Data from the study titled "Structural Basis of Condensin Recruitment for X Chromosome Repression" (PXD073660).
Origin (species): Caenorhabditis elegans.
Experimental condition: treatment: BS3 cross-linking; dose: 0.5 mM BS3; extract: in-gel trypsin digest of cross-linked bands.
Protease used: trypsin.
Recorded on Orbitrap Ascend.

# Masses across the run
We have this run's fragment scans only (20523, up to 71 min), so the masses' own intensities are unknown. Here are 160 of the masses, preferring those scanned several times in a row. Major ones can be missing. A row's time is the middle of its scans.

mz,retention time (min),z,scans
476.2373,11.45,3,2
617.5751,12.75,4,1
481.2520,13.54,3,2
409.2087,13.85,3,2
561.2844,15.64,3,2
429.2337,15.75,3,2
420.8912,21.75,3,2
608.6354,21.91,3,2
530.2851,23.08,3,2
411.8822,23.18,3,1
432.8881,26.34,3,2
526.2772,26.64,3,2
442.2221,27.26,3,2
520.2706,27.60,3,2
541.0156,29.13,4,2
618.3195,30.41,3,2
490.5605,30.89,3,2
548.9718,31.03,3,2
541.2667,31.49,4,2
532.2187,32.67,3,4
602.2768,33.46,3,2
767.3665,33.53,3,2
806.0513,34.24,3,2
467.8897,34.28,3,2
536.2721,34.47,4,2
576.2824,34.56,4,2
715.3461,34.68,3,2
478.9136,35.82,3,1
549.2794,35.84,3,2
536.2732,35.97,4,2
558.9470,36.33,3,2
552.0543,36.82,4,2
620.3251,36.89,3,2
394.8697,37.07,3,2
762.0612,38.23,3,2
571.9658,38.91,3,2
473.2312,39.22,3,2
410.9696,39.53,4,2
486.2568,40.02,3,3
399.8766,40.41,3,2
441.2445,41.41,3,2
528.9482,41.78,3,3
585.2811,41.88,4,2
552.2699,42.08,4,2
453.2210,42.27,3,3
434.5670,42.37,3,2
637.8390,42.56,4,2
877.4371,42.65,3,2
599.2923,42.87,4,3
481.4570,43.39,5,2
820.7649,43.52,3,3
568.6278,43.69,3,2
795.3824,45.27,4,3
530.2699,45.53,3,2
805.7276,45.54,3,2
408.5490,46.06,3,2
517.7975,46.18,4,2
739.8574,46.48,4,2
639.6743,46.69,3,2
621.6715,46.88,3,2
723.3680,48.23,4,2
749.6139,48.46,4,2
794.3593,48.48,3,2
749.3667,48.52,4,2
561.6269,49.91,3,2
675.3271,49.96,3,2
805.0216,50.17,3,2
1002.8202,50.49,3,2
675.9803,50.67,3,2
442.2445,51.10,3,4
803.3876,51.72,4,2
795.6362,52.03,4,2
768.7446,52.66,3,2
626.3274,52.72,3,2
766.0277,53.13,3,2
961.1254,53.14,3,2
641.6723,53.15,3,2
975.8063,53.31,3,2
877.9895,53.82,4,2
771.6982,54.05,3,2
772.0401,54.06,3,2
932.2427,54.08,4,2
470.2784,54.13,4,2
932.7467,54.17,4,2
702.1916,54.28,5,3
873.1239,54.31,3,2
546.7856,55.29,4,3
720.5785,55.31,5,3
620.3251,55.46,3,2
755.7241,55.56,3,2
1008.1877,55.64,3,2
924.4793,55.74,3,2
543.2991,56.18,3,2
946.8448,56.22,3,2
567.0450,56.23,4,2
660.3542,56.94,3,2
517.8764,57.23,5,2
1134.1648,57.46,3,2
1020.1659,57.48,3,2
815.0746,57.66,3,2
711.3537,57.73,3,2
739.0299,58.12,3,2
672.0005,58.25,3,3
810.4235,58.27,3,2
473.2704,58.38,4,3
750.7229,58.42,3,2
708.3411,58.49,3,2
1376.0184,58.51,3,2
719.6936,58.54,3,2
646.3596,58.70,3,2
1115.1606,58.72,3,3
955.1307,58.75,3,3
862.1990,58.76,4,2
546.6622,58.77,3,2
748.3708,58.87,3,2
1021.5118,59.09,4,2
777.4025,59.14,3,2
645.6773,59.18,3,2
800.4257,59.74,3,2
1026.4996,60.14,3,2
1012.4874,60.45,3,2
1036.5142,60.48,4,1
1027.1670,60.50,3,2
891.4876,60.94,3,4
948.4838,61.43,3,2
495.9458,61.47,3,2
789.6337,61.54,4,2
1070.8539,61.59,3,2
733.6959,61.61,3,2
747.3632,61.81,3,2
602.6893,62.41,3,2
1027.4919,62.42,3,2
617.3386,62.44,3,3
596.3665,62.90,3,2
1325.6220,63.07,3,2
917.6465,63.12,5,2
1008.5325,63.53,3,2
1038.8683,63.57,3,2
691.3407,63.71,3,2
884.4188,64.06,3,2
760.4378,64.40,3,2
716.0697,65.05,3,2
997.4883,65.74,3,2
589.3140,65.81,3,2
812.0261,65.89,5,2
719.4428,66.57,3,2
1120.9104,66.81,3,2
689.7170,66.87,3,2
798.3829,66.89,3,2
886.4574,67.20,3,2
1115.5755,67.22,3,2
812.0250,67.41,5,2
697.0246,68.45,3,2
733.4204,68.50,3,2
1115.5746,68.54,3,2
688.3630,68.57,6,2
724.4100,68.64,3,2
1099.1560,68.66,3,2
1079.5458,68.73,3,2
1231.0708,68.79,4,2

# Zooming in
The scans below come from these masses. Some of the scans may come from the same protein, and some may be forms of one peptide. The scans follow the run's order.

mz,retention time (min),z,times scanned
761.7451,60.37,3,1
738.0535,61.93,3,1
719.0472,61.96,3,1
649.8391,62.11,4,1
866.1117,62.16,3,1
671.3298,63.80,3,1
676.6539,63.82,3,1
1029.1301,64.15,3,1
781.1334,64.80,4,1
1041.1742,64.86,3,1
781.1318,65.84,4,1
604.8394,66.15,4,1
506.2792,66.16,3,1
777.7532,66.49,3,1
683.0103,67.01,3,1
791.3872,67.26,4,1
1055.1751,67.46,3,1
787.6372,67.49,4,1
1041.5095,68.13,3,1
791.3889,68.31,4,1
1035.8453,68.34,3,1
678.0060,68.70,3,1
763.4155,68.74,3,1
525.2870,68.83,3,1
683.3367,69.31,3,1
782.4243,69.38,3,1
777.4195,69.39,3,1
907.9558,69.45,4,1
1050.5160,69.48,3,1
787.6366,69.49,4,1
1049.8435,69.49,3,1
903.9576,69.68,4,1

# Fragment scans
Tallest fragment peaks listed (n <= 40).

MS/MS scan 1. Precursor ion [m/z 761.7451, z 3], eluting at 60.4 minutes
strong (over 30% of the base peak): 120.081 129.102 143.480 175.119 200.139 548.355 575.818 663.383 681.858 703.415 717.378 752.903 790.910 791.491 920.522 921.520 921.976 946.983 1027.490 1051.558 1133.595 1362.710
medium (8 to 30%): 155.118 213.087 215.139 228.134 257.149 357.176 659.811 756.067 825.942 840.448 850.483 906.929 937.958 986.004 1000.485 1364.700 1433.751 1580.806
Fragment ions: 175.119 -> y1; 548.355 -> y4; 663.383 -> y5; 920.522 -> y7; 1051.558 -> y8; 575.818 -> y9^2; 1362.710 -> y11; 681.858 -> y11^2; 1433.751 -> y12; 717.378 -> y12^2; 1580.806 -> y13; 790.910 -> y13^2; 840.448 -> y14^2; 921.976 -> y15^2; 986.004 -> y16^2; 200.139 -> b2; 703.415 -> b6; 850.483 -> b7; 921.520 -> b8; 1133.595 -> b10; 756.067 -> precursor-NH3^3; 213.087 -> internal-PD; 120.081 -> imm. F
Putative IDs: {"KAIQYVFAPDVMEKDFLLR": "99%"}
From: Condensin complex subunit 1 (dpy-28, Q9U2M1)

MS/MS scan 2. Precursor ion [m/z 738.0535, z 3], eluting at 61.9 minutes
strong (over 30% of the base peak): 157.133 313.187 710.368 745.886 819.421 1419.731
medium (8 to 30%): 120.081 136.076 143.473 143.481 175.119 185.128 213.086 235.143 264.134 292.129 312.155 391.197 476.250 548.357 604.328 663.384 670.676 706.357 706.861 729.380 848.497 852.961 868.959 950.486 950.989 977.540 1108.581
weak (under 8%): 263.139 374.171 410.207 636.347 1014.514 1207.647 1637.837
Against scan 1, this peptide measures about 71.07 Da lighter. Shared peaks include scan 1's y1, y4 and y5. Shifted by that mass, divided by the ion's charge: that scan's y16^2 to 950.486 (y15^2 here).
Fragment ions: 175.119 -> y1; 548.357 -> y4; 663.384 -> y5; 848.497 -> y6; 977.540 -> y7; 1108.581 -> y8; 1207.647 -> y9; 604.328 -> y9^2; 1419.731 -> y11; 710.368 -> y11^2; 745.886 -> y12^2; 1637.837 -> y13; 819.421 -> y13^2; 868.959 -> y14^2; 950.486 -> y15^2; 1014.514 -> y16^2; 185.128 -> b2; 313.187 -> b3; 476.250 -> b4; 157.133 -> a2; 213.086 -> internal-PD; 235.143 -> internal-YV-CO; 263.139 -> internal-YV; 264.134 -> internal-QY-CO; 292.129 -> internal-QY; 312.155 -> internal-PDV; 391.197 -> internal-QYV; 410.207 -> internal-YVF; 120.081 -> imm. F; 136.076 -> imm. Y; 950.989 -> y15^2 isotope
Putative IDs: {"AIQYVFAPDVMEK(cam)DFLLR": "85%"}
From: Condensin complex subunit 1 (dpy-28, Q9U2M1)

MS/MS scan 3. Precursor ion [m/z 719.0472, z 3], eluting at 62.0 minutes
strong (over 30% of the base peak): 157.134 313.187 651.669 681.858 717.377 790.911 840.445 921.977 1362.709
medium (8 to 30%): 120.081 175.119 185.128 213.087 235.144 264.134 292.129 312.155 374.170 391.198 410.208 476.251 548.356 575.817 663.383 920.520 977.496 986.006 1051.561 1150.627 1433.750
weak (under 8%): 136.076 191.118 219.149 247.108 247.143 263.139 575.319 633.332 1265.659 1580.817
Relative to scan 2, the neutral mass is about 57.02 Da lighter. Shared peaks include that scan's b2, b3, b4, y1, y4 and y5. Shifted by that mass, divided by the ion's charge: scan 2's y7 to 920.520, y8 to 1051.561, y9 to 1150.627, y9^2 to 575.817, y11 to 1362.709.
Fragment ions: 175.119 -> y1; 548.356 -> y4; 663.383 -> y5; 920.520 -> y7; 1051.561 -> y8; 1150.627 -> y9; 575.817 -> y9^2; 1265.659 -> y10; 633.332 -> y10^2; 1362.709 -> y11; 681.858 -> y11^2; 1433.750 -> y12; 717.377 -> y12^2; 1580.817 -> y13; 790.911 -> y13^2; 840.445 -> y14^2; 921.977 -> y15^2; 986.006 -> y16^2; 185.128 -> b2; 313.187 -> b3; 476.251 -> b4; 575.319 -> b5; 977.496 -> y16-NH3^2; 157.134 -> a2; 213.087 -> internal-PD; 219.149 -> internal-VF-CO; 235.144 -> internal-YV-CO; 247.143 -> internal-VF; 263.139 -> internal-YV; 264.134 -> internal-QY-CO; 292.129 -> internal-QY; 312.155 -> internal-PDV; 391.198 -> internal-QYV; 410.208 -> internal-YVF; 120.081 -> imm. F; 136.076 -> imm. Y
Putative IDs: {"AIQYVFAPDVMEKDFLLR": "99%"}
From: Condensin complex subunit 1 (dpy-28, Q9U2M1)

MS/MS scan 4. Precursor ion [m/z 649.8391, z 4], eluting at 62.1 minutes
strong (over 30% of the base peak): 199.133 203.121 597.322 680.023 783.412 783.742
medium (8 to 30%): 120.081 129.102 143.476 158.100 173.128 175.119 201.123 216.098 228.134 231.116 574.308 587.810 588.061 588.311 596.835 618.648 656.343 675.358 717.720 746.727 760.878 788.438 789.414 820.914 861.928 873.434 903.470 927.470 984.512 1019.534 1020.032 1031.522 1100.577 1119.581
Fragment ions: 175.119 -> y1; 574.308 -> y4; 675.358 -> y5; 788.438 -> y6; 903.470 -> y7; 1031.522 -> y8; 820.914 -> y13^2; 927.470 -> y15^2; 618.648 -> y15^3; 656.343 -> y16^3; 1019.534 -> y17^2; 680.023 -> y17^3; 717.720 -> y18^3; 1119.581 -> y19^2; 746.727 -> y19^3; 789.414 -> y20^3; 231.116 -> b2; 783.412 -> b14^2; 861.928 -> y14-NH3^2; 203.121 -> a2; 173.128 -> internal-SL-CO; 201.123 -> internal-SL; 216.098 -> internal-QS; 228.134 -> internal-VQ; 1020.032 -> y17^2 isotope
Putative IDs: {"MVQSLAINVHDLMLQDITHVYR": "99%"}
From: Condensin complex subunit 1 (dpy-28, Q9U2M1)

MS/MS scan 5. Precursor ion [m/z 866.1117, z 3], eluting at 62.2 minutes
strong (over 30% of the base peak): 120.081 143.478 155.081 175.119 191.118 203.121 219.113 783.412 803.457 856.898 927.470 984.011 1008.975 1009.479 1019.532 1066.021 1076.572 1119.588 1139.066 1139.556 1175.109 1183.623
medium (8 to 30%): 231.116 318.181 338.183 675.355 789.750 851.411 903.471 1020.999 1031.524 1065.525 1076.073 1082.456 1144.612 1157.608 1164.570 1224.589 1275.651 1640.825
The same neutral mass as scan 4, in a different charge state and at about the same time. Recurring here: scan 4's b14^2, y1, y5, y7, y8, y15^2, y17^2 and y19^2.
Fragment ions: 175.119 -> y1; 338.183 -> y2; 675.355 -> y5; 903.471 -> y7; 1031.524 -> y8; 1144.612 -> y9; 1275.651 -> y10; 1640.825 -> y13; 927.470 -> y15^2; 984.011 -> y16^2; 1019.532 -> y17^2; 1076.073 -> y18^2; 1119.588 -> y19^2; 1183.623 -> y20^2; 231.116 -> b2; 783.412 -> b14^2; 1175.109 -> y20-NH3^2; 203.121 -> a2; 1076.572 -> y18^2 isotope
Putative IDs: {"MVQSLAINVHDLMLQDITHVYR": "90%"}
From: Condensin complex subunit 1 (dpy-28, Q9U2M1)

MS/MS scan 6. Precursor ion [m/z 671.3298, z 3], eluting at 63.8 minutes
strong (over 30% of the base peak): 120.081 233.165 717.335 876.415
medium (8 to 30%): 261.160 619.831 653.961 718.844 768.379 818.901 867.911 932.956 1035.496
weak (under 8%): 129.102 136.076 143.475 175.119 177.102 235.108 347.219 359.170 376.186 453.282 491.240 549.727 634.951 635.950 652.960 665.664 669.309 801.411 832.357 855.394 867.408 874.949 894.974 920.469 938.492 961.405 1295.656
Fragment ions: none made
Putative IDs: unassigned

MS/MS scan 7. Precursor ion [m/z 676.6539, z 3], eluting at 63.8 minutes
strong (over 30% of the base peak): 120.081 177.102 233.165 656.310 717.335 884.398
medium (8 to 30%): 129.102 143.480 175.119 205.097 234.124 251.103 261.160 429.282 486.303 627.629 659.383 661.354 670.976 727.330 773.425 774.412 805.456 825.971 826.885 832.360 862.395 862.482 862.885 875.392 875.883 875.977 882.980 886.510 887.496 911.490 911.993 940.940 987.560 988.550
Fragment ions: 175.119 -> y1; 717.335 -> y6; 832.360 -> y7; 826.885 -> y14^2; 884.398 -> y15^2; 940.940 -> y16^2; 627.629 -> y16^3; 261.160 -> b2; 875.392 -> y15-H2O^2; 875.883 -> y15-NH3^2; 233.165 -> a2; 670.976 -> precursor-NH3^3; 120.081 -> imm. F
Putative IDs: {"FLDTVVQLLEDPENMAR + a potassium ion in place of a proton (+37.956 Da) (site open)": "40%"}
From: Condensin complex subunit 1 (dpy-28, Q9U2M1), if the peptide is right

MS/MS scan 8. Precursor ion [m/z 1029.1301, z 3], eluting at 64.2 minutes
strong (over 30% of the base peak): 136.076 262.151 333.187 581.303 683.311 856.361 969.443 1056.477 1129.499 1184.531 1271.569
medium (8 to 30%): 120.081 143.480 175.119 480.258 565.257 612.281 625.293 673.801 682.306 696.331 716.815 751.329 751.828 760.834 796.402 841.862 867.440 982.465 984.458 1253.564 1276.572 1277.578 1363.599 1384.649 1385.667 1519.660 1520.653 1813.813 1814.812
Fragment ions: 175.119 -> y1; 262.151 -> y2; 333.187 -> y3; 480.258 -> y4; 581.303 -> y5; 696.331 -> y6; 856.361 -> y7; 969.443 -> y8; 1056.477 -> y9; 1184.531 -> y10; 1271.569 -> y11; 1384.649 -> y12; 1814.812 -> b16; 1253.564 -> y11-H2O; 673.801 -> b12-H2O^2; 1520.653 -> b14-H2O; 760.834 -> b14-H2O^2; 120.081 -> imm. F; 136.076 -> imm. Y
Putative IDs: {"(carb)-MSTLHALADM(ox)FSSSYLSQSLC(cam)DTFASR": "15%", "(carb)-M(ox)STLHALADMFSSSYLSQSLC(cam)DTFASR": "15%"}
The doubt is over which residue is modified.
From: Condensin complex subunit 1 (dpy-28, Q9U2M1), if the peptide is right

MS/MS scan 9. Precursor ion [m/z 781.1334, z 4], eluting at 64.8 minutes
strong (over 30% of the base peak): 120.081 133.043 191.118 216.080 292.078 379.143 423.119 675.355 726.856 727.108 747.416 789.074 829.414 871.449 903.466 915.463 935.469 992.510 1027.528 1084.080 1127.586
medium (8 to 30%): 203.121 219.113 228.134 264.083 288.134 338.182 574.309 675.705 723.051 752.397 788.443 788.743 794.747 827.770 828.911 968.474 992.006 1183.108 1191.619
Compared with scan 4, this peptide measures about 525.18 Da heavier. Shared peaks include that scan's y4, y5, y6 and y7.
Fragment ions: 338.182 -> y2; 574.309 -> y4; 675.355 -> y5; 788.443 -> y6; 903.466 -> y7; 828.911 -> y13^2; 935.469 -> y15^2; 992.006 -> y16^2; 1027.528 -> y17^2; 1084.080 -> y18^2; 723.051 -> y18^3; 1127.586 -> y19^2; 1191.619 -> y20^2; 794.747 -> y20^3; 827.770 -> y21^3; 871.449 -> y22^3; 968.474 -> y24^3; 219.113 -> b2; 379.143 -> b3; 1183.108 -> y20-NH3^2; 191.118 -> a2; 228.134 -> internal-VQ; 264.083 -> internal-C(cam)M-CO; 292.078 -> internal-C(cam)M; 423.119 -> internal-C(cam)MM; 120.081 -> imm. F; 133.043 -> imm. C(cam); 829.414 -> y13^2 isotope; 992.510 -> y16^2 isotope
Putative IDs: {"AFC(cam)MMVQSLAINVHDLM(ox)LQDITHVYR": "99%"}
From: Condensin complex subunit 1 (dpy-28, Q9U2M1)

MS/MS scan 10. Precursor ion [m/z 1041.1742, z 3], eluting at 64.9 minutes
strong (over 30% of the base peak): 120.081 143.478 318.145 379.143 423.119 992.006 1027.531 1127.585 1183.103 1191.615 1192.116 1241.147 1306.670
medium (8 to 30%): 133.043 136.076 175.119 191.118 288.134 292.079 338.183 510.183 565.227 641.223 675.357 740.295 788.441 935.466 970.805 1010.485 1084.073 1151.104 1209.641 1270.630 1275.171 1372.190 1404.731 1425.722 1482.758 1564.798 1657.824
The same neutral mass as scan 9, at another charge and at about the same time. Recurring here: scan 9's y5, y6, y15^2, y16^2, y17^2, y18^2, y19^2 and y20^2.
Fragment ions: 175.119 -> y1; 338.183 -> y2; 675.357 -> y5; 788.441 -> y6; 1404.731 -> y11; 935.466 -> y15^2; 992.006 -> y16^2; 1027.531 -> y17^2; 1084.073 -> y18^2; 1127.585 -> y19^2; 1191.615 -> y20^2; 1241.147 -> y21^2; 1306.670 -> y22^2; 1372.190 -> y23^2; 379.143 -> b3; 510.183 -> b4; 641.223 -> b5; 740.295 -> b6; 1183.103 -> y20-NH3^2; 191.118 -> a2; 292.079 -> internal-C(cam)M; 423.119 -> internal-C(cam)MM; 120.081 -> imm. F; 133.043 -> imm. C(cam); 136.076 -> imm. Y; 1192.116 -> y20^2 isotope
Putative IDs: {"AFC(cam)MMVQSLAINVHDLM(ox)LQDITHVYR": "99%"}
From: Condensin complex subunit 1 (dpy-28, Q9U2M1)

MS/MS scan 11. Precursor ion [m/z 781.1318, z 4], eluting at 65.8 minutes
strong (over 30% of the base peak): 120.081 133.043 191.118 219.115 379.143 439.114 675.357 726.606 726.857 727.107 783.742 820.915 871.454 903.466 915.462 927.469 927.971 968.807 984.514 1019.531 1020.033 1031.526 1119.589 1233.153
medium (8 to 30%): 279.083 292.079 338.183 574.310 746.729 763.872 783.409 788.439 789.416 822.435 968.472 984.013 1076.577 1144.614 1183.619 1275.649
The same neutral mass as scan 10, at another charge. A modification may sit on another residue here, which would move the fragments between the two sites. The peaks in common include scan 10's b3, y2, y5 and y6.
Fragment ions: 338.183 -> y2; 574.310 -> y4; 675.357 -> y5; 788.439 -> y6; 903.466 -> y7; 1031.526 -> y8; 1144.614 -> y9; 1275.649 -> y10; 820.915 -> y13^2; 927.469 -> y15^2; 984.013 -> y16^2; 1019.531 -> y17^2; 1119.589 -> y19^2; 746.729 -> y19^3; 1183.619 -> y20^2; 789.416 -> y20^3; 1233.153 -> y21^2; 822.435 -> y21^3; 871.454 -> y22^3; 968.472 -> y24^3; 726.606 -> y24^4; 219.115 -> b2; 379.143 -> b3; 191.118 -> a2; 279.083 -> internal-MM(ox); 292.079 -> internal-C(cam)M; 439.114 -> internal-C(cam)MM(ox); 120.081 -> imm. F; 133.043 -> imm. C(cam); 726.857 -> y24^4 isotope; 727.107 -> y24^4 2nd isotope; 927.971 -> y15^2 isotope; 968.807 -> y24^3 isotope; 984.514 -> y16^2 isotope; 1020.033 -> y17^2 isotope
Putative IDs: {"AFC(cam)MM(ox)VQSLAINVHDLMLQDITHVYR": "65%", "AFC(cam)M(ox)MVQSLAINVHDLMLQDITHVYR": "30%"}
The doubt is over which residue is modified.
From: Condensin complex subunit 1 (dpy-28, Q9U2M1)

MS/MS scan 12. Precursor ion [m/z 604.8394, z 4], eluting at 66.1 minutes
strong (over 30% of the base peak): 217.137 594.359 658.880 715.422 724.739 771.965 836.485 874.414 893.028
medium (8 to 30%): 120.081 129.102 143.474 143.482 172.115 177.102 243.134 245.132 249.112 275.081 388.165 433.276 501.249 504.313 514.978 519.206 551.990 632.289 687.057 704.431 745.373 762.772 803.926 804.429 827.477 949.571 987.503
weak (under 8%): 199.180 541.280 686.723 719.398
Fragment ions: 433.276 -> y4; 504.313 -> y5; 704.431 -> y7; 594.359 -> y11^2; 658.880 -> y12^2; 715.422 -> y13^2; 771.965 -> y14^2; 514.978 -> y14^3; 836.485 -> y15^2; 893.028 -> y16^2; 949.571 -> y17^2; 686.723 -> y18^3; 724.739 -> y19^3; 245.132 -> b2; 519.206 -> b4; 632.289 -> b5; 745.373 -> b6; 874.414 -> b7; 987.503 -> b8; 129.102 -> y1-H2O; 827.477 -> y15-H2O^2; 217.137 -> a2; 243.134 -> internal-LE; 275.081 -> internal-NC(cam); 388.165 -> internal-INC(cam); 501.249 -> internal-INC(cam)L; 687.057 -> y18^3 isotope
Putative IDs: {"MINC(cam)LLELLELRVDTVAGTKK": "99%"}
From: Condensin complex subunit 1 (dpy-28, Q9U2M1)

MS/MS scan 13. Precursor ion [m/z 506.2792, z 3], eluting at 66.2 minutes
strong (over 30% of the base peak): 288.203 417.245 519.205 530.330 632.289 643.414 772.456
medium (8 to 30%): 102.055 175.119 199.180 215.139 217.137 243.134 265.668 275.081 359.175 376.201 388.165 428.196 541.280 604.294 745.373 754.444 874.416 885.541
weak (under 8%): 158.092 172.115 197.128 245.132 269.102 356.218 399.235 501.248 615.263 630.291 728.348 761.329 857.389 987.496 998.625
Against scan 12, the neutral mass is about 899.51 Da lighter. The peaks in common include that scan's b2, b4, b5, b6, b7 and b8. Shifted by that mass, divided by the ion's charge: that scan's y13^2 to 265.668 (y4^2 here).
Fragment ions: 175.119 -> y1; 288.203 -> y2; 417.245 -> y3; 530.330 -> y4; 265.668 -> y4^2; 643.414 -> y5; 772.456 -> y6; 885.541 -> y7; 998.625 -> y8; 245.132 -> b2; 359.175 -> b3; 519.205 -> b4; 632.289 -> b5; 745.373 -> b6; 874.416 -> b7; 987.496 -> b8; 158.092 -> y1-NH3; 399.235 -> y3-H2O; 754.444 -> y6-H2O; 615.263 -> b5-NH3; 728.348 -> b6-NH3; 857.389 -> b7-NH3; 217.137 -> a2; 604.294 -> a5; 215.139 -> internal-LE-CO; 243.134 -> internal-LE; 275.081 -> internal-NC(cam); 356.218 -> internal-LLE; 388.165 -> internal-INC(cam); 501.248 -> internal-INC(cam)L; 102.055 -> imm. E
Putative IDs: {"MINC(cam)LLELLELR": "99%"}
From: Condensin complex subunit 1 (dpy-28, Q9U2M1)

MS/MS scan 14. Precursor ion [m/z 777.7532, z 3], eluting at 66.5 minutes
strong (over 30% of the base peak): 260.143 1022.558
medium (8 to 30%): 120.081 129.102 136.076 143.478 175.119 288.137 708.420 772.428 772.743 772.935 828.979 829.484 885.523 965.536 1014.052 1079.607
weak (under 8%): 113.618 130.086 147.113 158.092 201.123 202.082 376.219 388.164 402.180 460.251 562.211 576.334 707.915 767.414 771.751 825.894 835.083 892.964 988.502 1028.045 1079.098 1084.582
Fragment ions: 147.113 -> y1; 376.219 -> y4; 576.334 -> y6; 707.915 -> y13^2; 828.979 -> y15^2; 885.523 -> y16^2; 965.536 -> y17^2; 1022.558 -> y18^2; 1079.098 -> y19^2; 288.137 -> b2; 402.180 -> b3; 562.211 -> b4; 129.102 -> y1-H2O; 130.086 -> y1-NH3; 260.143 -> a2; 771.751 -> precursor-H2O^3; 201.123 -> internal-TV; 388.164 -> internal-INC(cam); 708.420 -> y13^2 isotope; 829.484 -> y15^2 isotope; 1079.607 -> y19^2 isotope
Putative IDs: {"(carb)-MINC(cam)LLELLELRVDTVAGTK": "80%"}
From: Condensin complex subunit 1 (dpy-28, Q9U2M1), if the peptide is right

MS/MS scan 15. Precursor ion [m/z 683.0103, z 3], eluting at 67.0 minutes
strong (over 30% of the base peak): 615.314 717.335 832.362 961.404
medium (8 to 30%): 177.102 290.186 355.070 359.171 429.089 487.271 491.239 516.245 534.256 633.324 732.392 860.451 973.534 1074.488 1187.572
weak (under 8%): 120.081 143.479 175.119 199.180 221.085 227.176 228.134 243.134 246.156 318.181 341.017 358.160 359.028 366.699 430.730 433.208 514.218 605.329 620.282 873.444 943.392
Fragment ions: 175.119 -> y1; 246.156 -> y2; 491.239 -> y4; 620.282 -> y5; 717.335 -> y6; 359.171 -> y6^2; 832.362 -> y7; 961.404 -> y8; 1074.488 -> y9; 1187.572 -> y10; 318.181 -> b2; 433.208 -> b3; 534.256 -> b4; 633.324 -> b5; 732.392 -> b6; 860.451 -> b7; 973.534 -> b8; 943.392 -> y8-H2O; 516.245 -> b4-H2O; 615.314 -> b5-H2O; 177.102 -> a1; 290.186 -> a2; 605.329 -> a5; 199.180 -> internal-LL-CO; 227.176 -> internal-LL; 228.134 -> internal-VQ; 243.134 -> internal-LE; 358.160 -> internal-LED; 120.081 -> imm. F
Putative IDs: {"(cam)-FLDTVVQLLEDPENMAR": "65%"}
From: Condensin complex subunit 1 (dpy-28, Q9U2M1), if the peptide is right

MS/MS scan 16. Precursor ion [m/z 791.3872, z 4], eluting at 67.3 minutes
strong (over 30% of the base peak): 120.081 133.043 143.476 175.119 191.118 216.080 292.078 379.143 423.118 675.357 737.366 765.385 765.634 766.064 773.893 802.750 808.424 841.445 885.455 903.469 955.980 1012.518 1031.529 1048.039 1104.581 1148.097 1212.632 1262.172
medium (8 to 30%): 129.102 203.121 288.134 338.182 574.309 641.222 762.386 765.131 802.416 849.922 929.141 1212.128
Fragment ions: 175.119 -> y1; 338.182 -> y2; 574.309 -> y4; 675.357 -> y5; 903.469 -> y7; 1031.529 -> y8; 955.980 -> y15^2; 1012.518 -> y16^2; 1048.039 -> y17^2; 1104.581 -> y18^2; 1148.097 -> y19^2; 1212.128 -> y20^2; 808.424 -> y20^3; 841.445 -> y21^3; 379.143 -> b3; 641.222 -> b5; 885.455 -> y7-H2O; 191.118 -> a2; 292.078 -> internal-C(cam)M; 423.118 -> internal-C(cam)MM; 120.081 -> imm. F; 133.043 -> imm. C(cam); 1212.632 -> y20^2 isotope
Putative IDs: {"AFC(cam)MMVQSLAINVH(cam)DLMLQDITHVYR": "40%", "AFC(cam)MMVQSLAINVHD(cam)LMLQDITHVYR": "15%", "AFC(cam)MMVQSLAINVHDLM(cam)LQDITHVYR": "10%"}
The doubt is over which residue is modified.
From: Condensin complex subunit 1 (dpy-28, Q9U2M1), if the peptide is right

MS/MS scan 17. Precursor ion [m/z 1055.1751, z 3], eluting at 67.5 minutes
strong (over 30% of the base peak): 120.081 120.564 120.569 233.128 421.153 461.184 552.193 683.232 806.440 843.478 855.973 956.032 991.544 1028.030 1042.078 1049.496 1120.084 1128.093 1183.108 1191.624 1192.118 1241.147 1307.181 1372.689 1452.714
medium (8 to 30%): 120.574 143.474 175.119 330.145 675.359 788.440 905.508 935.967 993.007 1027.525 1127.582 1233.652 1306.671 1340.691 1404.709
Fragment ions: 175.119 -> y1; 675.359 -> y5; 788.440 -> y6; 1027.525 -> y17^2; 1127.582 -> y19^2; 1191.624 -> y20^2; 1241.147 -> y21^2; 1306.671 -> y22^2; 421.153 -> b3; 552.193 -> b4; 683.232 -> b5; 1183.108 -> y20-NH3^2; 233.128 -> a2; 1049.496 -> precursor-NH3^3; 120.081 -> imm. F; 1028.030 -> y17^2 isotope; 1128.093 -> y19^2 isotope; 1192.118 -> y20^2 isotope; 1307.181 -> y22^2 isotope
Putative IDs: {"(ac)-AFC(cam)MMVQSLAINVHDLM(ox)LQDITHVYR": "40%"}
From: Condensin complex subunit 1 (dpy-28, Q9U2M1), if the peptide is right

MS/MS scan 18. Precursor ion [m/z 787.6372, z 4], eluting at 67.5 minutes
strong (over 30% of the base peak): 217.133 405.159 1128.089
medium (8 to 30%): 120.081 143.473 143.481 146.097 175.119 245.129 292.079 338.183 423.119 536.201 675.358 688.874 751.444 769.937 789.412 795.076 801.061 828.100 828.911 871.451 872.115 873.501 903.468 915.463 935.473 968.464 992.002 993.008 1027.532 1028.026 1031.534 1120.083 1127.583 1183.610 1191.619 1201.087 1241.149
Against scan 9, the neutral mass is about 26.02 Da heavier. Recurring here: that scan's y13^2, y15^2, y16^2, y17^2, y19^2, y20^2, y22^3 and y24^3. Moved by the same mass: scan 9's b2 to 245.129, b3 to 405.159.
Fragment ions: 175.119 -> y1; 338.183 -> y2; 675.358 -> y5; 903.468 -> y7; 1031.534 -> y8; 828.911 -> y13^2; 935.473 -> y15^2; 992.002 -> y16^2; 1027.532 -> y17^2; 1127.583 -> y19^2; 1191.619 -> y20^2; 1241.149 -> y21^2; 871.451 -> y22^3; 968.464 -> y24^3; 245.129 -> b2; 405.159 -> b3; 536.201 -> b4; 217.133 -> a2; 292.079 -> internal-C(cam)M; 423.119 -> internal-C(cam)MM; 120.081 -> imm. F; 1028.026 -> y17^2 isotope; 1128.089 -> y19^2 isotope
Putative IDs: {"(+26)-AFC(cam)MMVQSLAINVHDLM(ox)LQDITHVYR": "85%"}
From: Condensin complex subunit 1 (dpy-28, Q9U2M1)

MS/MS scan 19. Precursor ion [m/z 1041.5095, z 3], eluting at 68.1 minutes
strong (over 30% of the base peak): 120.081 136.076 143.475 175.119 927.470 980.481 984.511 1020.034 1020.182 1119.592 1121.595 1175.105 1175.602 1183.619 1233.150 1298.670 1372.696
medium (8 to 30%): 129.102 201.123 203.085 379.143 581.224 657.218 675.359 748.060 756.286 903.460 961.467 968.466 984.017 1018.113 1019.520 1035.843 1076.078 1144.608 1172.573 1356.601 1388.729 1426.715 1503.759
Fragment ions: 175.119 -> y1; 675.359 -> y5; 903.460 -> y7; 1144.608 -> y9; 1388.729 -> y11; 1503.759 -> y12; 927.470 -> y15^2; 984.017 -> y16^2; 1019.520 -> y17^2; 1076.078 -> y18^2; 1119.592 -> y19^2; 1183.619 -> y20^2; 1233.150 -> y21^2; 1298.670 -> y22^2; 968.466 -> y24^3; 379.143 -> b3; 657.218 -> b5; 756.286 -> b6; 1175.105 -> y20-NH3^2; 201.123 -> internal-SL; 120.081 -> imm. F; 136.076 -> imm. Y; 984.511 -> y16^2 isotope; 1175.602 -> y20-NH3^2 isotope
Putative IDs: {"AFC(cam)M(ox)MVQSLAINVHDLMLQDITHVYR at M+1": "90%", "AFC(cam)MM(ox)VQSLAINVHDLMLQDITHVYR at M+1": "5%"}
The doubt is over which residue is modified.
From: Condensin complex subunit 1 (dpy-28, Q9U2M1)

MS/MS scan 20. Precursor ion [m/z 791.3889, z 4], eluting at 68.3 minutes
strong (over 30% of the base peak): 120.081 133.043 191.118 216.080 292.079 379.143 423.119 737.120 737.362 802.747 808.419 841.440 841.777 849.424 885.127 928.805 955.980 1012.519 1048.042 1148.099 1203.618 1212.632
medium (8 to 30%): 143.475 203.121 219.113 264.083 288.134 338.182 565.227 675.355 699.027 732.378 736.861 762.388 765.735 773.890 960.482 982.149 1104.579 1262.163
Compared with scan 9, this peptide measures about 41.02 Da heavier. Shared peaks include scan 9's b2, b3 and y2. Moved by the same mass, divided by the ion's charge: scan 9's y13^2 to 849.424, y15^2 to 955.980, y16^2 to 1012.519, y17^2 to 1048.042, y18^2 to 1104.579.
Fragment ions: 338.182 -> y2; 732.378 -> y5; 960.482 -> y7; 849.424 -> y13^2; 955.980 -> y15^2; 1012.519 -> y16^2; 675.355 -> y16^3; 1048.042 -> y17^2; 699.027 -> y17^3; 1104.579 -> y18^2; 1148.099 -> y19^2; 765.735 -> y19^3; 808.419 -> y20^3; 841.440 -> y21^3; 885.127 -> y22^3; 928.805 -> y23^3; 982.149 -> y24^3; 736.861 -> y24^4; 219.113 -> b2; 379.143 -> b3; 1203.618 -> y20-NH3^2; 191.118 -> a2; 264.083 -> internal-C(cam)M-CO; 292.079 -> internal-C(cam)M; 423.119 -> internal-C(cam)MM; 120.081 -> imm. F; 133.043 -> imm. C(cam); 841.777 -> y21^3 isotope
Putative IDs: {"AFC(cam)MMVQSLAINVHDLMLQDITH(cam)VYR": "50%", "AFC(cam)MMVQSLAINVHDLMLQD(cam)ITHVYR": "15%"}
The doubt is over which residue is modified.
From: Condensin complex subunit 1 (dpy-28, Q9U2M1), if the peptide is right

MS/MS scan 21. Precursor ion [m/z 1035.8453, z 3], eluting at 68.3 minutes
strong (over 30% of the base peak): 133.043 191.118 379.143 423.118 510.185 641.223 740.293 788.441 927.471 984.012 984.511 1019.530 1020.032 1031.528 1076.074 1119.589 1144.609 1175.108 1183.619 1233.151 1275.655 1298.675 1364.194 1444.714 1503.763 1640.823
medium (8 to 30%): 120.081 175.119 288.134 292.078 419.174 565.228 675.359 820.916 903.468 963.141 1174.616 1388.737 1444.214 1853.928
Against scan 10, the neutral mass is about 15.99 Da lighter. The peaks in common include that scan's b3, b4, b5, b6, y1, y5 and y6. Shifted by that mass, divided by the ion's charge: scan 10's y11 to 1388.737, y15^2 to 927.471, y16^2 to 984.012, y17^2 to 1019.530, y18^2 to 1076.074.
Fragment ions: 175.119 -> y1; 675.359 -> y5; 788.441 -> y6; 903.468 -> y7; 1031.528 -> y8; 1144.609 -> y9; 1275.655 -> y10; 1388.737 -> y11; 1503.763 -> y12; 1640.823 -> y13; 820.916 -> y13^2; 1853.928 -> y15; 927.471 -> y15^2; 984.012 -> y16^2; 1019.530 -> y17^2; 1076.074 -> y18^2; 1119.589 -> y19^2; 1183.619 -> y20^2; 1233.151 -> y21^2; 1298.675 -> y22^2; 1364.194 -> y23^2; 1444.214 -> y24^2; 963.141 -> y24^3; 379.143 -> b3; 510.185 -> b4; 641.223 -> b5; 740.293 -> b6; 1174.616 -> y20-H2O^2; 1175.108 -> y20-NH3^2; 191.118 -> a2; 292.078 -> internal-C(cam)M; 423.118 -> internal-C(cam)MM; 120.081 -> imm. F; 133.043 -> imm. C(cam); 984.511 -> y16^2 isotope; 1020.032 -> y17^2 isotope; 1444.714 -> y24^2 isotope
Putative IDs: {"AFC(cam)MMVQSLAINVHDLMLQDITHVYR": "99%"}
From: Condensin complex subunit 1 (dpy-28, Q9U2M1)

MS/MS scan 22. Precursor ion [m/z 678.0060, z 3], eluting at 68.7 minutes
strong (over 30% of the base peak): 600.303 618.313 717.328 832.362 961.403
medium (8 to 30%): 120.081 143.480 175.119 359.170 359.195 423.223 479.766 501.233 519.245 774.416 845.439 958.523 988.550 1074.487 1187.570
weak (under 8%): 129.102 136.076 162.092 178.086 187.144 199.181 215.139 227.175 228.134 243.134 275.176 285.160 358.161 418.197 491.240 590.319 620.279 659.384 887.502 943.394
Fragment ions: 175.119 -> y1; 491.240 -> y4; 620.279 -> y5; 717.328 -> y6; 359.170 -> y6^2; 832.362 -> y7; 961.403 -> y8; 1074.487 -> y9; 1187.570 -> y10; 418.197 -> b3; 519.245 -> b4; 618.313 -> b5; 845.439 -> b7; 958.523 -> b8; 943.394 -> y8-H2O; 285.160 -> b2-H2O; 501.233 -> b4-H2O; 600.303 -> b5-H2O; 162.092 -> a1; 275.176 -> a2; 590.319 -> a5; 199.181 -> internal-LL-CO; 215.139 -> internal-LE-CO; 227.175 -> internal-LL; 228.134 -> internal-VQ; 243.134 -> internal-LE; 358.161 -> internal-LED; 120.081 -> imm. F
Putative IDs: {"(ac)-FLDTVVQLLEDPENMAR": "80%"}
From: Condensin complex subunit 1 (dpy-28, Q9U2M1), if the peptide is right

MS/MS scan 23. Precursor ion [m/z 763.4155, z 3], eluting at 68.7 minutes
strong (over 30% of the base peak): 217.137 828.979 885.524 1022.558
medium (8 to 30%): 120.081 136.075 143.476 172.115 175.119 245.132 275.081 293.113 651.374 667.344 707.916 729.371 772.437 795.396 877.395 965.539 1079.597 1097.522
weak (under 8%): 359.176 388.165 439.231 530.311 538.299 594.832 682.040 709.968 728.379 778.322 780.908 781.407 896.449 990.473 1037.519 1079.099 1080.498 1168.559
Relative to scan 12, the neutral mass is about 128.10 Da lighter. Recurring here: that scan's b2. Shifted by that mass, divided by the ion's charge: that scan's y11^2 to 530.311 (y10^2 here), y12^2 to 594.832 (y11^2 here), y13^2 to 651.374 (y12^2 here), y14^2 to 707.916 (y13^2 here), y15^2 to 772.437 (y14^2 here).
Fragment ions: 530.311 -> y10^2; 594.832 -> y11^2; 651.374 -> y12^2; 707.916 -> y13^2; 772.437 -> y14^2; 828.979 -> y15^2; 885.524 -> y16^2; 965.539 -> y17^2; 1022.558 -> y18^2; 682.040 -> y18^3; 1079.099 -> y19^2; 245.132 -> b2; 359.176 -> b3; 217.137 -> a2; 275.081 -> internal-NC(cam); 388.165 -> internal-INC(cam); 1079.597 -> y19^2 isotope
Putative IDs: {"MINC(cam)LLELLELRVDTVAGTK": "99%"}
From: Condensin complex subunit 1 (dpy-28, Q9U2M1)

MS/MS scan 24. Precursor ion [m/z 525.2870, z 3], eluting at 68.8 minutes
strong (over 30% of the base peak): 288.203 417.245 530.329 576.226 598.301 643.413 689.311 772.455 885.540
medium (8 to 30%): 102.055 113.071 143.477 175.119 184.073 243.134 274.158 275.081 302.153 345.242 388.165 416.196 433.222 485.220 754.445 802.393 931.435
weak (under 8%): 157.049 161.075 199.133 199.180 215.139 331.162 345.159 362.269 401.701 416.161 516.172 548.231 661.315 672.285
Against scan 13, this peptide measures about 57.02 Da heavier. Recurring here: that scan's y1, y2, y3, y4, y5, y6 and y7. Shifted by that mass: that scan's b2 to 302.153, b3 to 416.196, b4 to 576.226, b5 to 689.311, b6 to 802.393.
Fragment ions: 175.119 -> y1; 288.203 -> y2; 417.245 -> y3; 530.329 -> y4; 643.413 -> y5; 772.455 -> y6; 885.540 -> y7; 302.153 -> b2; 416.196 -> b3; 576.226 -> b4; 689.311 -> b5; 802.393 -> b6; 931.435 -> b7; 754.445 -> y6-H2O; 672.285 -> b5-NH3; 161.075 -> a1; 274.158 -> a2; 548.231 -> a4; 661.315 -> a5; 215.139 -> internal-LE-CO; 243.134 -> internal-LE; 275.081 -> internal-NC(cam); 388.165 -> internal-INC(cam); 102.055 -> imm. E
Putative IDs: {"(cam)-MINC(cam)LLELLELR": "60%", "M(cam)INC(cam)LLELLELR": "15%"}
The doubt is over which residue is modified.
From: Condensin complex subunit 1 (dpy-28, Q9U2M1), if the peptide is right

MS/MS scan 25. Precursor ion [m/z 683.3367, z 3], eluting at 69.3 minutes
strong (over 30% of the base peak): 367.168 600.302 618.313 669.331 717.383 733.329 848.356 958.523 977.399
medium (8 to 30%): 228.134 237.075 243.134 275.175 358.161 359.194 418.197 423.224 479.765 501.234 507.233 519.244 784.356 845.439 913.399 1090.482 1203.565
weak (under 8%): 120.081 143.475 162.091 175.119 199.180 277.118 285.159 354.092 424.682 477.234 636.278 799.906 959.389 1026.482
Fragment ions: 175.119 -> y1; 507.233 -> y4; 636.278 -> y5; 733.329 -> y6; 367.168 -> y6^2; 848.356 -> y7; 424.682 -> y7^2; 977.399 -> y8; 1090.482 -> y9; 1203.565 -> y10; 418.197 -> b3; 519.244 -> b4; 618.313 -> b5; 717.383 -> b6; 845.439 -> b7; 958.523 -> b8; 669.331 -> y6-CH4SO; 358.161 -> y6-H2O^2; 784.356 -> y7-CH4SO; 913.399 -> y8-CH4SO; 959.389 -> y8-H2O; 1026.482 -> y9-CH4SO; 285.159 -> b2-H2O; 501.234 -> b4-H2O; 600.302 -> b5-H2O; 162.091 -> a1; 275.175 -> a2; 228.134 -> internal-VQ; 243.134 -> internal-LE; 120.081 -> imm. F
Putative IDs: {"(ac)-FLDTVVQLLEDPENM(ox)AR": "80%"}
From: Condensin complex subunit 1 (dpy-28, Q9U2M1), if the peptide is right

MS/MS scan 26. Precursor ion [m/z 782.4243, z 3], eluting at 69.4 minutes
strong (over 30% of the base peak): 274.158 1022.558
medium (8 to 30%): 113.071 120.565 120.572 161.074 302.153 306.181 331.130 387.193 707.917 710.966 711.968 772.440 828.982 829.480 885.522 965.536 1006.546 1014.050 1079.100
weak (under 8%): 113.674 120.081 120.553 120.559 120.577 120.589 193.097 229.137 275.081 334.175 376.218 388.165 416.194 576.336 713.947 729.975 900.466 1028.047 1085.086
Fragment ions: 376.218 -> y4; 576.336 -> y6; 707.917 -> y13^2; 772.440 -> y14^2; 828.982 -> y15^2; 885.522 -> y16^2; 965.536 -> y17^2; 1022.558 -> y18^2; 1079.100 -> y19^2; 302.153 -> b2; 416.194 -> b3; 1014.050 -> y18-NH3^2; 161.074 -> a1; 274.158 -> a2; 275.081 -> internal-NC(cam); 388.165 -> internal-INC(cam); 829.480 -> y15^2 isotope
Putative IDs: {"(cam)-MINC(cam)LLELLELRVDTVAGTK": "25%", "M(cam)INC(cam)LLELLELRVDTVAGTK": "15%"}
The doubt is over which residue is modified.
From: Condensin complex subunit 1 (dpy-28, Q9U2M1), if the peptide is right

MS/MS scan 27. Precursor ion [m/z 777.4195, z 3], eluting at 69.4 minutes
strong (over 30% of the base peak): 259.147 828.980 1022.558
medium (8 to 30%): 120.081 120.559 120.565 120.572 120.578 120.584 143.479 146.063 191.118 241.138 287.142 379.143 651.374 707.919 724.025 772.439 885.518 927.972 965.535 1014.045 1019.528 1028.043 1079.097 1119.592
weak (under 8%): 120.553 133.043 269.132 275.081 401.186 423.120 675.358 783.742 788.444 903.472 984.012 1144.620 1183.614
Fragment ions: 651.374 -> y12^2; 707.919 -> y13^2; 772.439 -> y14^2; 828.980 -> y15^2; 885.518 -> y16^2; 965.535 -> y17^2; 1022.558 -> y18^2; 1079.097 -> y19^2; 287.142 -> b2; 401.186 -> b3; 1014.045 -> y18-NH3^2; 269.132 -> b2-H2O; 146.063 -> a1; 259.147 -> a2; 275.081 -> internal-NC(cam); 133.043 -> imm. C(cam)
Putative IDs: {"(ac)-MINC(cam)LLELLELRVDTVAGTK": "30%"}
From: Condensin complex subunit 1 (dpy-28, Q9U2M1), if the peptide is right

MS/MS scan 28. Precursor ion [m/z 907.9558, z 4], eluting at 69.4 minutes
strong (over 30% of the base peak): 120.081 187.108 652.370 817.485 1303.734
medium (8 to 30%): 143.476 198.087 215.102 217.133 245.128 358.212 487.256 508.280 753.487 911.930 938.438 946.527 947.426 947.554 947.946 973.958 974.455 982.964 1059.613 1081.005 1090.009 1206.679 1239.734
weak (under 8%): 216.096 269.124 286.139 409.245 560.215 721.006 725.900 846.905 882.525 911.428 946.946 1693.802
Fragment ions: 508.280 -> y4; 817.485 -> y7; 409.245 -> y7^2; 946.527 -> y8; 1059.613 -> y9; 1206.679 -> y10; 1303.734 -> y11; 652.370 -> y11^2; 725.900 -> y12^2; 215.102 -> b2; 286.139 -> b3; 560.215 -> b5; 846.905 -> b15^2; 911.428 -> b16^2; 946.946 -> b17^2; 1090.009 -> b20^2; 753.487 -> y7-CH4SO; 882.525 -> y8-CH4SO; 1239.734 -> y11-CH4SO; 938.438 -> b17-NH3^2; 973.958 -> b18-NH3^2; 1081.005 -> b20-H2O^2; 187.108 -> a2; 198.087 -> internal-NT-H2O; 216.096 -> internal-NT; 217.133 -> internal-FP-CO; 245.128 -> internal-FP; 358.212 -> internal-PFI; 487.256 -> internal-PFIE; 120.081 -> imm. F; 911.930 -> b16^2 isotope; 974.455 -> b18-NH3^2 isotope
Putative IDs: {"DVANC(cam)LFTALSHSYLEAANTFPFIEPLVTLM(ox)K": "90%"}
From: Condensin complex subunit 1 (dpy-28, Q9U2M1)

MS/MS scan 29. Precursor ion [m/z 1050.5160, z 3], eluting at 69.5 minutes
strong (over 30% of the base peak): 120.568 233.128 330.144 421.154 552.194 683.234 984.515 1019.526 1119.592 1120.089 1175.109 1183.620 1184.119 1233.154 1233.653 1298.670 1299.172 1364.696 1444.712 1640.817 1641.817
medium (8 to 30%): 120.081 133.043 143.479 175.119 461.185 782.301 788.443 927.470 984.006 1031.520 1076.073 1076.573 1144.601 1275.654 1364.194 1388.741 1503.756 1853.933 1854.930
Against scan 21, this peptide measures about 44.01 Da heavier. Shared peaks include scan 21's y15^2, y16^2, y17^2, y18^2, y19^2, y20^2, y21^2 and y22^2.
Fragment ions: 175.119 -> y1; 788.443 -> y6; 1031.520 -> y8; 1144.601 -> y9; 1275.654 -> y10; 1388.741 -> y11; 1503.756 -> y12; 1640.817 -> y13; 1853.933 -> y15; 927.470 -> y15^2; 984.006 -> y16^2; 1019.526 -> y17^2; 1076.073 -> y18^2; 1119.592 -> y19^2; 1183.620 -> y20^2; 1233.154 -> y21^2; 1298.670 -> y22^2; 1175.109 -> y20-NH3^2; 120.081 -> imm. F; 133.043 -> imm. C(cam); 984.515 -> y16^2 isotope; 1076.573 -> y18^2 isotope; 1120.089 -> y19^2 isotope; 1184.119 -> y20^2 isotope; 1233.653 -> y21^2 isotope; 1299.172 -> y22^2 isotope; 1641.817 -> y13 isotope; 1854.930 -> y15 isotope
Putative IDs: {"(me2)-AFC(cam)M(ox)MVQSLAINVHDLMLQDITHVYR": "70%", "(me2)-AFC(cam)MM(ox)VQSLAINVHDLMLQDITHVYR": "20%"}
The doubt is over which residue is modified.
From: Condensin complex subunit 1 (dpy-28, Q9U2M1)

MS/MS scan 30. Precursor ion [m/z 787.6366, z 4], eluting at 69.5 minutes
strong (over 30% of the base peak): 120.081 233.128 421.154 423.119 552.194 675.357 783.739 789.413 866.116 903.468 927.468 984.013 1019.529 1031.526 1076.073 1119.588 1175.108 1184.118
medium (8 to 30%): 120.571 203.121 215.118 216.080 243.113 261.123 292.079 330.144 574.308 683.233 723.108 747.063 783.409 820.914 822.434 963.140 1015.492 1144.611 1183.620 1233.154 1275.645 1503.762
Against scan 21, the neutral mass is about 42.00 Da heavier. Recurring here: that scan's y15^2, y16^2, y17^2, y18^2, y19^2, y20^2, y21^2 and y24^3. Shifted by that mass: scan 21's b3 to 421.154, b4 to 552.194, b5 to 683.233.
Fragment ions: 574.308 -> y4; 675.357 -> y5; 903.468 -> y7; 1031.526 -> y8; 1144.611 -> y9; 1275.645 -> y10; 1503.762 -> y12; 820.914 -> y13^2; 927.468 -> y15^2; 984.013 -> y16^2; 1019.529 -> y17^2; 1076.073 -> y18^2; 1119.588 -> y19^2; 1183.620 -> y20^2; 789.413 -> y20^3; 1233.154 -> y21^2; 822.434 -> y21^3; 866.116 -> y22^3; 963.140 -> y24^3; 261.123 -> b2; 421.154 -> b3; 552.194 -> b4; 683.233 -> b5; 1175.108 -> y20-NH3^2; 243.113 -> b2-H2O; 233.128 -> a2; 292.079 -> internal-C(cam)M; 423.119 -> internal-C(cam)MM; 120.081 -> imm. F; 1184.118 -> y20^2 isotope
Putative IDs: {"(ac)-AFC(cam)MMVQSLAINVHDLMLQDITHVYR": "85%"}
From: Condensin complex subunit 1 (dpy-28, Q9U2M1)

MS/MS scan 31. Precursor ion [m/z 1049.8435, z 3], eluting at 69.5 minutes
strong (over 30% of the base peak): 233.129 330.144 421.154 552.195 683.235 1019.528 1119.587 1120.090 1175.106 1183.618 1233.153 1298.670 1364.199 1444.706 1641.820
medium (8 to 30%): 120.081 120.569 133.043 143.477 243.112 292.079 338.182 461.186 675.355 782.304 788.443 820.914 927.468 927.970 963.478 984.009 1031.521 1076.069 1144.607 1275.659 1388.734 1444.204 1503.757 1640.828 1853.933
The same neutral mass as scan 30, at another charge and at about the same time. Shared peaks include that scan's y13^2, y15^2, y16^2, y17^2, y18^2, y19^2, y20^2 and y21^2.
Fragment ions: 338.182 -> y2; 675.355 -> y5; 788.443 -> y6; 1031.521 -> y8; 1144.607 -> y9; 1275.659 -> y10; 1388.734 -> y11; 1503.757 -> y12; 1640.828 -> y13; 820.914 -> y13^2; 1853.933 -> y15; 927.468 -> y15^2; 984.009 -> y16^2; 1019.528 -> y17^2; 1076.069 -> y18^2; 1119.587 -> y19^2; 1183.618 -> y20^2; 1233.153 -> y21^2; 1298.670 -> y22^2; 1364.199 -> y23^2; 1444.204 -> y24^2; 421.154 -> b3; 552.195 -> b4; 683.235 -> b5; 782.304 -> b6; 1175.106 -> y20-NH3^2; 243.112 -> b2-H2O; 233.129 -> a2; 292.079 -> internal-C(cam)M; 120.081 -> imm. F; 133.043 -> imm. C(cam); 927.970 -> y15^2 isotope; 1120.090 -> y19^2 isotope; 1444.706 -> y24^2 isotope; 1641.820 -> y13 isotope
Putative IDs: {"(ac)-AFC(cam)MMVQSLAINVHDLMLQDITHVYR": "90%"}
From: Condensin complex subunit 1 (dpy-28, Q9U2M1)

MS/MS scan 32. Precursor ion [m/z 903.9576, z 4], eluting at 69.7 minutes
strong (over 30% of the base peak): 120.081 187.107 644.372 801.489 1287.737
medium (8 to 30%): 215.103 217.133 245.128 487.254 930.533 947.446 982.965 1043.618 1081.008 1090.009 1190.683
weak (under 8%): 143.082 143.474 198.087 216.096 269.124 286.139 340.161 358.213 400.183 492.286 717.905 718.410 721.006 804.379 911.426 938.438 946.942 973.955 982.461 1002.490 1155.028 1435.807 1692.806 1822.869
Against scan 28, the neutral mass is about 15.99 Da lighter. Recurring here: that scan's b2, b3, b16^2, b17^2 and b20^2. Shifted by that mass: scan 28's y4 to 492.286, y7 to 801.489, y8 to 930.533, y9 to 1043.618, y10 to 1190.683.
Fragment ions: 492.286 -> y4; 801.489 -> y7; 930.533 -> y8; 1043.618 -> y9; 1190.683 -> y10; 1287.737 -> y11; 644.372 -> y11^2; 717.905 -> y12^2; 215.103 -> b2; 286.139 -> b3; 400.183 -> b4; 1692.806 -> b15; 911.426 -> b16^2; 946.942 -> b17^2; 982.461 -> b18^2; 1090.009 -> b20^2; 938.438 -> b17-NH3^2; 973.955 -> b18-NH3^2; 1081.008 -> b20-H2O^2; 1155.028 -> b21-NH3^2; 187.107 -> a2; 143.082 -> internal-AA; 198.087 -> internal-NT-H2O; 216.096 -> internal-NT; 217.133 -> internal-FP-CO; 245.128 -> internal-FP; 358.213 -> internal-PFI; 487.254 -> internal-PFIE; 120.081 -> imm. F; 718.410 -> y12^2 isotope; 947.446 -> b17^2 isotope; 982.965 -> b18^2 isotope
Putative IDs: {"DVANC(cam)LFTALSHSYLEAANTFPFIEPLVTLMK": "90%"}
From: Condensin complex subunit 1 (dpy-28, Q9U2M1)

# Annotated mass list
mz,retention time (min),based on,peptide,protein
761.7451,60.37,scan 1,KAIQYVFAPDVMEKDFLLR,dpy-28
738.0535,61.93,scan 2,AIQYVFAPDVMEK(cam)DFLLR,dpy-28
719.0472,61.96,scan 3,AIQYVFAPDVMEKDFLLR,dpy-28
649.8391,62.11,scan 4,MVQSLAINVHDLMLQDITHVYR,dpy-28
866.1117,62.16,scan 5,MVQSLAINVHDLMLQDITHVYR,dpy-28
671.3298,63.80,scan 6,unlabelled,-
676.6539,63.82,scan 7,FLDTVVQLLEDPENMAR + a potassium ion in place of a proton (+37.956 Da) (site open) (only a guess),"dpy-28, if the peptide is right"
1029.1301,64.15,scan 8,(carb)-MSTLHALADM(ox)FSSSYLSQSLC(cam)DTFASR (only a guess),"dpy-28, if the peptide is right"
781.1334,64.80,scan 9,AFC(cam)MMVQSLAINVHDLM(ox)LQDITHVYR,dpy-28
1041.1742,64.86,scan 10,AFC(cam)MMVQSLAINVHDLM(ox)LQDITHVYR,dpy-28
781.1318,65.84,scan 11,AFC(cam)MM(ox)VQSLAINVHDLMLQDITHVYR (site uncertain),dpy-28
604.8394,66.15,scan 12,MINC(cam)LLELLELRVDTVAGTKK,dpy-28
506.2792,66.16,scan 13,MINC(cam)LLELLELR,dpy-28
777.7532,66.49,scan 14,(carb)-MINC(cam)LLELLELRVDTVAGTK (uncertain),"dpy-28, if the peptide is right"
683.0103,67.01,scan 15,(cam)-FLDTVVQLLEDPENMAR (uncertain),"dpy-28, if the peptide is right"
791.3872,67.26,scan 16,AFC(cam)MMVQSLAINVH(cam)DLMLQDITHVYR (only a guess),"dpy-28, if the peptide is right"
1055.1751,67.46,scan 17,(ac)-AFC(cam)MMVQSLAINVHDLM(ox)LQDITHVYR (only a guess),"dpy-28, if the peptide is right"
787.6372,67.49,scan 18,(+26)-AFC(cam)MMVQSLAINVHDLM(ox)LQDITHVYR,dpy-28
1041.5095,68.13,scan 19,AFC(cam)M(ox)MVQSLAINVHDLMLQDITHVYR at M+1 (site uncertain),dpy-28
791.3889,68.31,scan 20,AFC(cam)MMVQSLAINVHDLMLQDITH(cam)VYR (uncertain),"dpy-28, if the peptide is right"
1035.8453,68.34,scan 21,AFC(cam)MMVQSLAINVHDLMLQDITHVYR,dpy-28
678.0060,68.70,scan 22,(ac)-FLDTVVQLLEDPENMAR (uncertain),"dpy-28, if the peptide is right"
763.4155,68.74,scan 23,MINC(cam)LLELLELRVDTVAGTK,dpy-28
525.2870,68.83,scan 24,(cam)-MINC(cam)LLELLELR (uncertain),"dpy-28, if the peptide is right"
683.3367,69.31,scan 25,(ac)-FLDTVVQLLEDPENM(ox)AR (uncertain),"dpy-28, if the peptide is right"
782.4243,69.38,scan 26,(cam)-MINC(cam)LLELLELRVDTVAGTK (only a guess),"dpy-28, if the peptide is right"
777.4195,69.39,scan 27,(ac)-MINC(cam)LLELLELRVDTVAGTK (only a guess),"dpy-28, if the peptide is right"
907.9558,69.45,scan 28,DVANC(cam)LFTALSHSYLEAANTFPFIEPLVTLM(ox)K,dpy-28
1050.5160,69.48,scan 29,(me2)-AFC(cam)M(ox)MVQSLAINVHDLMLQDITHVYR (site uncertain),dpy-28
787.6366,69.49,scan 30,(ac)-AFC(cam)MMVQSLAINVHDLMLQDITHVYR,dpy-28
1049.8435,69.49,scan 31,(ac)-AFC(cam)MMVQSLAINVHDLMLQDITHVYR,dpy-28
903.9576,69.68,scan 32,DVANC(cam)LFTALSHSYLEAANTFPFIEPLVTLMK,dpy-28

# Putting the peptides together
- Scans 1, 2, 3, 4, 5, 9, 10, 11, 12, 13, 18, 19, 21, 23, 28, 29, 30, 31 and 32: 8 peptides of Condensin complex subunit 1 (dpy-28, Q9U2M1). These scans cover residues 208-247, 289-320 and 360-385 of its 1499 residues. Scans 7, 8, 14, 15, 16, 17, 20, 22, 24, 25, 26 and 27 may belong here too.